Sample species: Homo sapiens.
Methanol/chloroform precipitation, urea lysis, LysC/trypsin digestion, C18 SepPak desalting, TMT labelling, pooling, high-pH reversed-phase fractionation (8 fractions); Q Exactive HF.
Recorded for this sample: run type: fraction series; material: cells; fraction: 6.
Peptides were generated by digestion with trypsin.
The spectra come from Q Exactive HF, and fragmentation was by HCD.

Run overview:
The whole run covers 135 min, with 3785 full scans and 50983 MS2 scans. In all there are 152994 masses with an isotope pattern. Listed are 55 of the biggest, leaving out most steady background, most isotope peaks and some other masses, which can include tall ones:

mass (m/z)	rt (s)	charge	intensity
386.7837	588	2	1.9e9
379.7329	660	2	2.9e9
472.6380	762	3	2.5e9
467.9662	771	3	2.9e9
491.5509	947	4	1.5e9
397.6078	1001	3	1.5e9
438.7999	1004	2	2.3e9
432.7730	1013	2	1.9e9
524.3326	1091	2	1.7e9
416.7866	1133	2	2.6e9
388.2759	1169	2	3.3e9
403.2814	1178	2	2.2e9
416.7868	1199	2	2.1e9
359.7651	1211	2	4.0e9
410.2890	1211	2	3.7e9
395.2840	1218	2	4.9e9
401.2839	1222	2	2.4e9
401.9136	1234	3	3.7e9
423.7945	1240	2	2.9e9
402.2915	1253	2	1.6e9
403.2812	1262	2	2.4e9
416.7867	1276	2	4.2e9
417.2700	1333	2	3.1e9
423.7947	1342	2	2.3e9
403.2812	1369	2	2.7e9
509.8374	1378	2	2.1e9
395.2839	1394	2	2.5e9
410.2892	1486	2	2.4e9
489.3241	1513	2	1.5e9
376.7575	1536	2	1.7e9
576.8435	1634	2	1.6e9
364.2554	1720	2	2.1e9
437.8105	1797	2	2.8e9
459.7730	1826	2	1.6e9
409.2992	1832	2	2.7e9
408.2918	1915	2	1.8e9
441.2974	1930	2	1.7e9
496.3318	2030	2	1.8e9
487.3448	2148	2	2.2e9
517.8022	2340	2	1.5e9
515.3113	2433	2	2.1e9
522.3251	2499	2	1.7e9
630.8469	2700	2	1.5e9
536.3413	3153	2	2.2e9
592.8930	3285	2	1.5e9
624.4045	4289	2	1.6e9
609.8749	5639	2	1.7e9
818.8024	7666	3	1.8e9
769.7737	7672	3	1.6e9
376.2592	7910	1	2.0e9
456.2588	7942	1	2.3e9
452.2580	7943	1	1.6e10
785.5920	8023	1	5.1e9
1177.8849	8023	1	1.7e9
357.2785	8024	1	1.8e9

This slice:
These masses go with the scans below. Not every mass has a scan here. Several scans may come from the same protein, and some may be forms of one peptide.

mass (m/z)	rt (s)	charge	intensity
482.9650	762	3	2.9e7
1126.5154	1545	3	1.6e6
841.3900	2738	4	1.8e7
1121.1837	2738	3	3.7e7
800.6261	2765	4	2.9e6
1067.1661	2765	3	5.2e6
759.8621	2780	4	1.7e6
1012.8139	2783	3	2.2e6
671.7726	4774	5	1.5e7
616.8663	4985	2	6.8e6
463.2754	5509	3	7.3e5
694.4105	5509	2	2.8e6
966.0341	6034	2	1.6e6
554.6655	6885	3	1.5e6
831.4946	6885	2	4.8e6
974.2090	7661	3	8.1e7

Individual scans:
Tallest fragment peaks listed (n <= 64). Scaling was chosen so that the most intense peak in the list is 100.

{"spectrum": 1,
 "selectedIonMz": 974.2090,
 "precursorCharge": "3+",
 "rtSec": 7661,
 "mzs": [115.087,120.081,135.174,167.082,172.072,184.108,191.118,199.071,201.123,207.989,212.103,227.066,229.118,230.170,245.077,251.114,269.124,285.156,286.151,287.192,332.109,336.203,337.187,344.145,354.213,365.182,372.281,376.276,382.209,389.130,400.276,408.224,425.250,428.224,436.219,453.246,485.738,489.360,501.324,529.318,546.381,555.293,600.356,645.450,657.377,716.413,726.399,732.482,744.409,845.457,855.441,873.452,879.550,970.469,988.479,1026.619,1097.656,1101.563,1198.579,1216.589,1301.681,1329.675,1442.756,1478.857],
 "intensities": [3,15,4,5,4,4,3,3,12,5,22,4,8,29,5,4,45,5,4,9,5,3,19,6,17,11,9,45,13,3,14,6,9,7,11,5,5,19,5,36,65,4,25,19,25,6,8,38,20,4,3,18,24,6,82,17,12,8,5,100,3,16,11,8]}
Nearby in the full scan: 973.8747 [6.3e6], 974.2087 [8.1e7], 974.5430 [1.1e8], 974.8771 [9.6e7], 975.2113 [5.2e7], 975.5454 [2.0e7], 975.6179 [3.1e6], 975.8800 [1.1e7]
Call: (+229.16)-GIEAGSEDIDILPNGLAFFSVGLK(+229.16) (almost certain)
Protein: Serum paraoxonase/arylesterase 2 (PON2, Q15165)
Annotation: 1216.589 -> b10, 988.479 -> b8, 546.381 -> y3, 269.124 -> int. PNG, 376.276 -> y1, 732.482 -> y5, 529.318 -> b3, 230.170 -> whole tag, 657.377 -> b5, 600.356 -> b4, 879.550 -> y6, 212.103 -> int. PN, 744.409 -> b6, 489.360 -> y2, 645.450 -> y4, 873.452 -> b7, 1026.619 -> y7, 1329.675 -> b11, 120.081 -> immonium F, 400.276 -> b2, 382.209 -> int. LPNG, 201.123 -> int. DI-CO, 1097.656 -> y8, 1442.756 -> b12, 287.192 -> b1, 372.281 -> a2, 1478.857 -> y12, 726.399 -> b6-H2O, 229.118 -> int. DI, 1101.563 -> b9, 716.413 -> a6, 344.145 -> int. DID, 970.469 -> b8-H2O, 453.246 -> int. PNGLA, 1198.579 -> b10-H2O, 332.109 -> int. SED, 501.324 -> a3, 245.077 -> int. ED, 285.156 -> int. NGL, 845.457 -> a7, 184.108 -> int. PN-CO, 227.066 -> int. ED-H2O, 172.072 -> int. NG, 1301.681 -> a11, 855.441 -> b7-H2O, 389.130 -> int. GSED

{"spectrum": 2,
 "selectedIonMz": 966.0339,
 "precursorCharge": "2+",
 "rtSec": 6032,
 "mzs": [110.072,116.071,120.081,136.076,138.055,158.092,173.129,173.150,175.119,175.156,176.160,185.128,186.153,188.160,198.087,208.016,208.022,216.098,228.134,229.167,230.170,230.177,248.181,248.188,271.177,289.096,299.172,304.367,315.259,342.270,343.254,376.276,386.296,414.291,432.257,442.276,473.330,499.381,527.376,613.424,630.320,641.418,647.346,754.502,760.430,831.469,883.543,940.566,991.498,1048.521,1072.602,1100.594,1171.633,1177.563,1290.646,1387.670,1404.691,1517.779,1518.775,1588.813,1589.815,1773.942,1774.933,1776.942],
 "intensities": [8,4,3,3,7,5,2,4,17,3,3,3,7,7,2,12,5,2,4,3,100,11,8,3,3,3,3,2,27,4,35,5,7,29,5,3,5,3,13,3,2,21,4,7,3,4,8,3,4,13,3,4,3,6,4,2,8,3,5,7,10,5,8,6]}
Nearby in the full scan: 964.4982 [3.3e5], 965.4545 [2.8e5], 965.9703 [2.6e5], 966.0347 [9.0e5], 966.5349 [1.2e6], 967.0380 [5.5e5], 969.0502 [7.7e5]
Call: (+229.16)-IALNLEGC(+57.02)ALSQGSLR (almost certain)
Protein: Opioid growth factor receptor (OGFR, Q9NZT2)
Annotation: 230.170 -> whole tag, 343.254 -> b1, 414.291 -> b2, 315.259 -> a1, 641.418 -> b4, 175.119 -> y1, 1048.521 -> y10, 527.376 -> b3, 1589.815 -> y15 isotope, 883.543 -> b6, 1404.691 -> y13, 754.502 -> b5, 386.296 -> a2, 1588.813 -> y15, 1177.563 -> y11, 432.257 -> y4, 1518.775 -> y14 isotope, 158.092 -> y1-NH3, 647.346 -> y6, 1290.646 -> y12, 228.134 -> int. LN, 991.498 -> y9, 1100.594 -> b8, 831.469 -> y8, 271.177 -> y2-NH3, 1072.602 -> a8, 1517.779 -> y14, 185.128 -> int. AL, 1171.633 -> b9, 499.381 -> a3, 613.424 -> a4, 940.566 -> b7, 760.430 -> y7, 299.172 -> int. ALN, 289.096 -> int. GC(+57.02)A, 198.087 -> int. SQ-H2O, 216.098 -> int. SQ, 1387.670 -> y13-NH3, 630.320 -> y6-NH3

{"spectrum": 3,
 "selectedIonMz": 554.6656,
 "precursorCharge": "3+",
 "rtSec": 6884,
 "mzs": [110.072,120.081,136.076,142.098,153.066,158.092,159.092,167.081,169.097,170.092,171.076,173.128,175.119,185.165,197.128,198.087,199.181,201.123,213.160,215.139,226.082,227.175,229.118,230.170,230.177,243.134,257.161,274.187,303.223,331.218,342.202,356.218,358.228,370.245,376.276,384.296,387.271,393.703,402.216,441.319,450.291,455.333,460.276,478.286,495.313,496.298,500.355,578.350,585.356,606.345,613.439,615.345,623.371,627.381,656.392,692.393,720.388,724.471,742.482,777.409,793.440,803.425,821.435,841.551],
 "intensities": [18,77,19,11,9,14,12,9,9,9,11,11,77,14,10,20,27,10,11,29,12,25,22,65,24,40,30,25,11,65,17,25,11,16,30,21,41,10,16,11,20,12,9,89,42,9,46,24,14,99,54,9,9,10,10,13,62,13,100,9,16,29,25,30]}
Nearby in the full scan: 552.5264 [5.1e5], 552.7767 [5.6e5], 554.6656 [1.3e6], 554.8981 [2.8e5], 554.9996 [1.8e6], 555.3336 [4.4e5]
Call: (+229.16)-TFQNTVELIIVR (almost certain)
Protein: Erbin (ERBIN, Q96RT1)
Annotation: 742.482 -> y6, 606.345 -> b3, 478.286 -> b2, 120.081 -> immonium F, 175.119 -> y1, 230.170 -> whole tag, 331.218 -> b1, 720.388 -> b4, 613.439 -> y5, 500.355 -> y4, 387.271 -> y3, 243.134 -> int. EL, 257.161 -> y2-NH3, 841.551 -> y7, 215.139 -> int. EL-CO, 803.425 -> b5-H2O, 199.181 -> int. LI-CO, 821.435 -> b5, 227.175 -> int. LI, 274.187 -> y2, 356.218 -> int. ELI, 578.350 -> a3, 229.118 -> int. VE, 450.291 -> a2, 342.202 -> int. VEL, 793.440 -> a5, 370.245 -> y3-NH3, 185.165 -> int. IV-CO, 158.092 -> y1-NH3, 692.393 -> a4, 724.471 -> y6-H2O, 173.128 -> int. TV-CO, 303.223 -> a1, 213.160 -> int. IV, 201.123 -> int. TV, 460.276 -> b2-H2O

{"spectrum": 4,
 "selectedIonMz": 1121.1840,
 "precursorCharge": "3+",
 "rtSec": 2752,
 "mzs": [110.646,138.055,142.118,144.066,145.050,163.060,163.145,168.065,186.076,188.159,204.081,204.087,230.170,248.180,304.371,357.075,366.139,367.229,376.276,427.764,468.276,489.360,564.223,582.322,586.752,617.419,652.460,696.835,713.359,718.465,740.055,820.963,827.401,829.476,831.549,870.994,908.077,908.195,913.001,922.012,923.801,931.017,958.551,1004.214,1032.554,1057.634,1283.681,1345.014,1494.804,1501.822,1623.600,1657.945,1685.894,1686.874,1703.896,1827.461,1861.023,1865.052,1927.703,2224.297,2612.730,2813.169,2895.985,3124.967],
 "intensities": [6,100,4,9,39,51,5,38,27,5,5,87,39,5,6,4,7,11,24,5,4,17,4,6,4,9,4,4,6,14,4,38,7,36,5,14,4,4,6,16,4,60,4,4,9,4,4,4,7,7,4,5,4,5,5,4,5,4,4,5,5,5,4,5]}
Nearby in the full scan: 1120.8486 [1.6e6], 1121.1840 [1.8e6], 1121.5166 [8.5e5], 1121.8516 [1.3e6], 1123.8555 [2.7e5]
Call: (+229.16)-HTNMN(+1702.58)LTQLK(+229.16) with an M+1 precursor (highly likely)
Protein: Serum paraoxonase/arylesterase 2 (PON2, Q15165)
Annotation: 138.055 -> ox HexNAc fragment, 204.087 -> ox HexNAc, 931.017 -> Y1++, 230.170 -> whole tag, 168.065 -> ox HexNAc-2H2O, 829.476 -> Y0++, 186.076 -> ox HexNAc-H2O, 376.276 -> y1, 489.360 -> y2, 718.465 -> y4, 367.229 -> b1, 1032.554 -> Y2++, 144.066 -> ox HexNAc fragment, 617.419 -> y3, 827.401 -> b5, 366.139 -> ox HexHexNAc, 713.359 -> b4, 582.322 -> b3, 831.549 -> y5, 1861.023 -> Y1, 1657.945 -> Y0, 468.276 -> b2

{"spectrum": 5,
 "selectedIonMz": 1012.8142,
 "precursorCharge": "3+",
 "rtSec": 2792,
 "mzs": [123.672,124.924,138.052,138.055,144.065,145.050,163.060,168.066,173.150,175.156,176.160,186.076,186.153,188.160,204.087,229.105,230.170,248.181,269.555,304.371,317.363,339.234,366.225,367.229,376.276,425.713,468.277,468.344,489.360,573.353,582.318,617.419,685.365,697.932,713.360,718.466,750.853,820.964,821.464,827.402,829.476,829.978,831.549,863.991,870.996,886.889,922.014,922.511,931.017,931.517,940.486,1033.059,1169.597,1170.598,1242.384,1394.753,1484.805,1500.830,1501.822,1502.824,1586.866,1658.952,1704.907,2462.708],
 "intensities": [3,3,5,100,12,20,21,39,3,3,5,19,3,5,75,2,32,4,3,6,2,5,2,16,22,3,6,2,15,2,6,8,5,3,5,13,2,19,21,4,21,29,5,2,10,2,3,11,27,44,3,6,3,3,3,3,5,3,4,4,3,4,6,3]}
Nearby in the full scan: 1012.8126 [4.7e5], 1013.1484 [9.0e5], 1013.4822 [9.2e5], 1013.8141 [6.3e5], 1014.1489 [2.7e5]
Call: (+229.16)-HTNMN(+1378.48)LTQLK(+229.16) (highly likely)
Protein: Serum paraoxonase/arylesterase 2 (PON2, Q15165)
Annotation: 138.055 -> ox HexNAc fragment, 204.087 -> ox HexNAc, 931.517 -> Y1++ isotope, 168.066 -> ox HexNAc-2H2O, 230.170 -> whole tag, 829.978 -> Y0++ isotope, 931.017 -> Y1++, 376.276 -> y1, 829.476 -> Y0++, 186.076 -> ox HexNAc-H2O, 367.229 -> b1, 489.360 -> y2, 718.466 -> y4, 144.065 -> ox HexNAc fragment, 617.419 -> y3, 582.318 -> b3, 468.277 -> b2, 685.365 -> a4, 831.549 -> y5, 339.234 -> a1, 713.360 -> b4, 827.402 -> b5, 940.486 -> b6, 1170.598 -> b8 isotope, 1169.597 -> b8

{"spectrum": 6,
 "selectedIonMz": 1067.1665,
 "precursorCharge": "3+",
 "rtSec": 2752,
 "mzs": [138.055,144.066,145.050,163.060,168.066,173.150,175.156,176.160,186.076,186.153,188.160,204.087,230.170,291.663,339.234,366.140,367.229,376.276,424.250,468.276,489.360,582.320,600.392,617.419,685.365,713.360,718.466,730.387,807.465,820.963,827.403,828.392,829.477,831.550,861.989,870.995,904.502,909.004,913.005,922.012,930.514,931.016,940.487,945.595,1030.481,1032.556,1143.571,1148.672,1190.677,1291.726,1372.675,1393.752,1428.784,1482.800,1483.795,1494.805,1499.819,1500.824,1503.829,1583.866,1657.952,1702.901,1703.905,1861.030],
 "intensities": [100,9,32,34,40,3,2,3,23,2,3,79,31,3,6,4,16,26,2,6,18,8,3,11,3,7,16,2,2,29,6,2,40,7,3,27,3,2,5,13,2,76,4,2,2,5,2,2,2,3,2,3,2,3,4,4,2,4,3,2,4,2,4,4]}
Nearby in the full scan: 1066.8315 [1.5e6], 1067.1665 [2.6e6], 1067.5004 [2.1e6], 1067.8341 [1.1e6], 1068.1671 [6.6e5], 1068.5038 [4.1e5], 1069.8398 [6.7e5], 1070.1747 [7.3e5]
Call: (+229.16)-HTNMN(+1540.53)LTQLK(+229.16) with an M+1 precursor (highly likely)
Protein: Serum paraoxonase/arylesterase 2 (PON2, Q15165)
Annotation: 138.055 -> ox HexNAc fragment, 204.087 -> ox HexNAc, 931.016 -> Y1++, 829.477 -> Y0++, 168.066 -> ox HexNAc-2H2O, 230.170 -> whole tag, 376.276 -> y1, 186.076 -> ox HexNAc-H2O, 489.360 -> y2, 367.229 -> b1, 718.466 -> y4, 617.419 -> y3, 144.066 -> ox HexNAc fragment, 582.320 -> b3, 831.550 -> y5, 713.360 -> b4, 468.276 -> b2, 827.403 -> b5, 339.234 -> a1, 1032.556 -> Y2++, 366.140 -> ox HexHexNAc, 1861.030 -> Y1, 940.487 -> b6, 1657.952 -> Y0, 1291.726 -> y9, 685.365 -> a4, 600.392 -> y3-NH3, 291.663 -> b3++, 1190.677 -> y8, 945.595 -> y6

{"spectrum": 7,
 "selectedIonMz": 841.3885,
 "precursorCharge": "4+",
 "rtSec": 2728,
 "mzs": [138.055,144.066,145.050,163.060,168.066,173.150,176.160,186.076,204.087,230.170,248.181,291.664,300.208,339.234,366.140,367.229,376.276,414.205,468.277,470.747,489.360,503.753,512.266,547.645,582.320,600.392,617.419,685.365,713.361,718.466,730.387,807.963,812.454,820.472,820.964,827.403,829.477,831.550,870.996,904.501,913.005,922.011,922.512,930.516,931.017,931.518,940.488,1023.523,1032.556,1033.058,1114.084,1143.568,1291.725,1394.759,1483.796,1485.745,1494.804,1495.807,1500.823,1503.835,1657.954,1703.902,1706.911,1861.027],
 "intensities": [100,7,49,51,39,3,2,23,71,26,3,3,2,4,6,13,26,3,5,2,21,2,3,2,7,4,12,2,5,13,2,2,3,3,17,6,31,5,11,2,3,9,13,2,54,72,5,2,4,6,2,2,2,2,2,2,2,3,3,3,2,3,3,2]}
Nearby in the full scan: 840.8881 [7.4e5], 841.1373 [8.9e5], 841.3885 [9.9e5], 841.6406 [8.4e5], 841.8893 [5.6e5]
Call: (+229.16)-HTNMN(+1702.58)LTQLK(+229.16) with an M+2 precursor (highly likely)
Protein: Serum paraoxonase/arylesterase 2 (PON2, Q15165)
Annotation: 138.055 -> ox HexNAc fragment, 931.518 -> Y1++ isotope, 204.087 -> ox HexNAc, 931.017 -> Y1++, 168.066 -> ox HexNAc-2H2O, 829.477 -> Y0++, 376.276 -> y1, 230.170 -> whole tag, 186.076 -> ox HexNAc-H2O, 489.360 -> y2, 718.466 -> y4, 367.229 -> b1, 617.419 -> y3, 144.066 -> ox HexNAc fragment, 582.320 -> b3, 827.403 -> b5, 1033.058 -> Y2++ isotope, 366.140 -> ox HexHexNAc, 940.488 -> b6, 831.550 -> y5, 468.277 -> b2, 713.361 -> b4, 339.234 -> a1, 1032.556 -> Y2++, 600.392 -> y3-NH3, 414.205 -> b5++, 291.664 -> b3++, 512.266 -> b7-H2O++, 1023.523 -> b7-H2O, 685.365 -> a4, 1291.725 -> y9, 1657.954 -> Y0, 470.747 -> b6++, 1861.027 -> Y1

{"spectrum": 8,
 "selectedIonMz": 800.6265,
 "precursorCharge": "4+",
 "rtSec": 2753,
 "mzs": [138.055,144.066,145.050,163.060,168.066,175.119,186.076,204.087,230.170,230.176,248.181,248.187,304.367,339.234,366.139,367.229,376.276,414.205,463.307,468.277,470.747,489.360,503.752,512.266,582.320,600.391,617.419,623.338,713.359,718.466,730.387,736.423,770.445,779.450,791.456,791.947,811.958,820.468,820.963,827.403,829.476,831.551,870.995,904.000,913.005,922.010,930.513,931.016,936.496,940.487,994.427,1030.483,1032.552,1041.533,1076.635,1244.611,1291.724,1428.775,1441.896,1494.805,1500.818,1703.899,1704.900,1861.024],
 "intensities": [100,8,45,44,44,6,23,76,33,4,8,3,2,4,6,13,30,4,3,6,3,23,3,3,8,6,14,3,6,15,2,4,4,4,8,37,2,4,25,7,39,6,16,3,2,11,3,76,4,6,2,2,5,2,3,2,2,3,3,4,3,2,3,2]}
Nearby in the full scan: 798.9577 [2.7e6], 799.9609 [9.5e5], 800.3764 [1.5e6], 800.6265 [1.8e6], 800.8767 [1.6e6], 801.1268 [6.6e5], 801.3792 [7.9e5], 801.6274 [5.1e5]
Call: (+229.16)-HTNMN(+1540.53)LTQLK(+229.16) with an M+1 precursor (highly likely)
Protein: Serum paraoxonase/arylesterase 2 (PON2, Q15165)
Annotation: 138.055 -> ox HexNAc fragment, 204.087 -> ox HexNAc, 931.016 -> Y1++, 168.066 -> ox HexNAc-2H2O, 829.476 -> Y0++, 230.170 -> whole tag, 376.276 -> y1, 489.360 -> y2, 186.076 -> ox HexNAc-H2O, 718.466 -> y4, 617.419 -> y3, 367.229 -> b1, 144.066 -> ox HexNAc fragment, 582.320 -> b3, 827.403 -> b5, 940.487 -> b6, 600.391 -> y3-NH3, 366.139 -> ox HexHexNAc, 831.551 -> y5, 713.359 -> b4, 468.277 -> b2, 1032.552 -> Y2++, 339.234 -> a1, 414.205 -> b5++, 512.266 -> b7-H2O++, 470.747 -> b6++, 1076.635 -> y7, 1291.724 -> y9, 1861.024 -> Y1, 1041.533 -> b7

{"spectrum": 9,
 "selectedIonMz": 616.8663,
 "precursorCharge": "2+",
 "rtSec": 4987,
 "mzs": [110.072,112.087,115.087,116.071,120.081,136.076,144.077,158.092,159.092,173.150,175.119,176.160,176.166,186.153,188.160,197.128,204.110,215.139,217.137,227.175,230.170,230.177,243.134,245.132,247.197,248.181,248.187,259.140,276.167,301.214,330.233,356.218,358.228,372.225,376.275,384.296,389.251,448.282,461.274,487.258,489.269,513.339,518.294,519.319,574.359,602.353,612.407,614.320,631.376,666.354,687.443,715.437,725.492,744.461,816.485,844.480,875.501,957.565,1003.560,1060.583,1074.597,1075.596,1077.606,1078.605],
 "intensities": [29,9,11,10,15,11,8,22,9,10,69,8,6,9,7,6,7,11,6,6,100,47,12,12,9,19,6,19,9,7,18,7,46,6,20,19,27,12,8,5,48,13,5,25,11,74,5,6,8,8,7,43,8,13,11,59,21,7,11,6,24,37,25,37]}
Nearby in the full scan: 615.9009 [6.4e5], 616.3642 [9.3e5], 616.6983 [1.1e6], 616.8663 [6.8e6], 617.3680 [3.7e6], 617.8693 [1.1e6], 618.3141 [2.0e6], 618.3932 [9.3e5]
Call: (+229.16)-QMLLELTR (almost certain)
Protein: Bcl-2-like protein 13 (BCL2L13, Q9BXK5)
Annotation: 230.170 -> whole tag, 602.353 -> b3, 175.119 -> y1, 844.480 -> b5, 489.269 -> b2, 358.228 -> b1, 715.437 -> b4, 389.251 -> y3, 158.092 -> y1-NH3, 875.501 -> y7, 259.140 -> y2-NH3, 330.233 -> a1, 744.461 -> y6, 243.134 -> int. LE, 245.132 -> int. ML, 574.359 -> a3, 215.139 -> int. LT, 816.485 -> a5, 112.087 -> immonium R-NH3, 276.167 -> y2, 631.376 -> y5, 461.274 -> a2, 356.218 -> int. LLE, 957.565 -> b6, 687.443 -> a4, 372.225 -> y3-NH3, 197.128 -> int. LT-H2O, 227.175 -> int. LL, 217.137 -> int. ML-CO, 518.294 -> y4, 487.258 -> int. MLLE

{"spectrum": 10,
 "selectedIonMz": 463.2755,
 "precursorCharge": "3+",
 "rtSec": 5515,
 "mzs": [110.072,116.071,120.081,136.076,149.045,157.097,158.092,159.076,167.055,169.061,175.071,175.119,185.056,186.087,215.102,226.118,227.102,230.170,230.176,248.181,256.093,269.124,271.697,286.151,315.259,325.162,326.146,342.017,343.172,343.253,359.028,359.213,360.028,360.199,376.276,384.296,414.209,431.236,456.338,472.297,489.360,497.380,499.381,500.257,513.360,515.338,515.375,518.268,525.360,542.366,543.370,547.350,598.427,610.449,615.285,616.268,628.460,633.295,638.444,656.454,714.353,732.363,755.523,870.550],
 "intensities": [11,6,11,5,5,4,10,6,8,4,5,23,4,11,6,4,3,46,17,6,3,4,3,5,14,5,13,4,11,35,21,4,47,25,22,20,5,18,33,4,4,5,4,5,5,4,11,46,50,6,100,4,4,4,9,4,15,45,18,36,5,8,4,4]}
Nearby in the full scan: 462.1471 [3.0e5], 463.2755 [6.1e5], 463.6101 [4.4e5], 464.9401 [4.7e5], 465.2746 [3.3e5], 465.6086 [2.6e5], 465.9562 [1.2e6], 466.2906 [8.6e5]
Call: (+229.16)-LLSLVDSAGQR (almost certain)
Protein: E3 ubiquitin-protein ligase RNF213 (RNF213, Q63HN8)
Annotation: 543.370 -> b3, 525.360 -> b3-H2O, 230.170 -> whole tag, 518.268 -> y5, 633.295 -> y6, 656.454 -> b4, 343.253 -> b1, 456.338 -> b2, 360.199 -> y3, 175.119 -> y1, 638.444 -> b4-H2O, 431.236 -> y4, 628.460 -> a4, 315.259 -> a1, 515.375 -> a3, 186.087 -> int. GQ, 343.172 -> y3-NH3, 158.092 -> y1-NH3, 615.285 -> y6-H2O, 732.363 -> y7, 159.076 -> int. SA, 215.102 -> int. VD, 286.151 -> y2-NH3, 414.209 -> y4-NH3, 714.353 -> y7-H2O, 500.257 -> y5-H2O, 616.268 -> y6-NH3, 870.550 -> b6, 755.523 -> b5

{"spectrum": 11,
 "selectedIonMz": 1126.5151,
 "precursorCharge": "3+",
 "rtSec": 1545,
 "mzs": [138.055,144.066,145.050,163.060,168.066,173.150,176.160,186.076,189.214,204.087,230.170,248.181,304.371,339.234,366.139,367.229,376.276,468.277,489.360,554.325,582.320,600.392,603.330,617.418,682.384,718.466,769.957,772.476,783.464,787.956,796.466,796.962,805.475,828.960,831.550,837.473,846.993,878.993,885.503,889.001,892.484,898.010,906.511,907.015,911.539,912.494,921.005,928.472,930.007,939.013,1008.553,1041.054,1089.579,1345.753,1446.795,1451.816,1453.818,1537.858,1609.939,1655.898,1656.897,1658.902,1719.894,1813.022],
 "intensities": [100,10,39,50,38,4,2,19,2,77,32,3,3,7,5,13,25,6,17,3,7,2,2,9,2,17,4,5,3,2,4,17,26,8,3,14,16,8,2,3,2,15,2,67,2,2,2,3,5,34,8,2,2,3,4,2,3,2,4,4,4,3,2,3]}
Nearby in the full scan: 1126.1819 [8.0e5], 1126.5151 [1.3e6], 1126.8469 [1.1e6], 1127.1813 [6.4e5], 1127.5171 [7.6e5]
Call: (+229.16)-HTNM(+15.99)N(+1702.58)LTQLK(+229.16) with an M+1 precursor (highly likely)
Protein: Serum paraoxonase/arylesterase 2 (PON2, Q15165)
Annotation: 138.055 -> ox HexNAc fragment, 204.087 -> ox HexNAc, 168.066 -> ox HexNAc-2H2O, 939.013 -> Y1++, 230.170 -> whole tag, 376.276 -> y1, 186.076 -> ox HexNAc-H2O, 718.466 -> y4, 489.360 -> y2, 837.473 -> Y0++, 367.229 -> b1, 144.066 -> ox HexNAc fragment, 617.418 -> y3, 339.234 -> a1, 582.320 -> b3, 468.277 -> b2, 366.139 -> ox HexHexNAc, 831.550 -> y5, 554.325 -> a3, 600.392 -> y3-NH3, 892.484 -> b6-CH4SO

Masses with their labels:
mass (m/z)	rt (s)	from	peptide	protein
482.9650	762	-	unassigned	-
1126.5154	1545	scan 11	(+229.16)-HTNM(+15.99)N(+1702.58)LTQLK(+229.16) with an M+1 precursor	PON2
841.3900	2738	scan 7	(+229.16)-HTNMN(+1702.58)LTQLK(+229.16) with an M+2 precursor	PON2
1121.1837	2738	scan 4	(+229.16)-HTNMN(+1702.58)LTQLK(+229.16) with an M+1 precursor	PON2
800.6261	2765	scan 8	(+229.16)-HTNMN(+1540.53)LTQLK(+229.16) with an M+1 precursor	PON2
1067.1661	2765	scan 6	(+229.16)-HTNMN(+1540.53)LTQLK(+229.16) with an M+1 precursor	PON2
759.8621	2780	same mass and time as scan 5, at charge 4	(+229.16)-HTNMN(+1378.48)LTQLK(+229.16)	PON2
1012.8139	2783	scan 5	(+229.16)-HTNMN(+1378.48)LTQLK(+229.16)	PON2
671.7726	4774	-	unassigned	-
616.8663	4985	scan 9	(+229.16)-QMLLELTR	BCL2L13
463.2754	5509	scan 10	(+229.16)-LLSLVDSAGQR	RNF213
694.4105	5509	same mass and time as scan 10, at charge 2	(+229.16)-LLSLVDSAGQR	RNF213
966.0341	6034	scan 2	(+229.16)-IALNLEGC(+57.02)ALSQGSLR	OGFR
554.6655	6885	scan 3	(+229.16)-TFQNTVELIIVR	ERBIN
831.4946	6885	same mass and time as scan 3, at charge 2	(+229.16)-TFQNTVELIIVR	ERBIN
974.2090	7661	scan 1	(+229.16)-GIEAGSEDIDILPNGLAFFSVGLK(+229.16)	PON2

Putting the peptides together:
- Scans 1, 4, 5, 6, 7, 8 and 11: 2 peptides of Serum paraoxonase/arylesterase 2 (PON2, Q15165). These scans cover residues 47-70 and 250-259 of its 354 residues.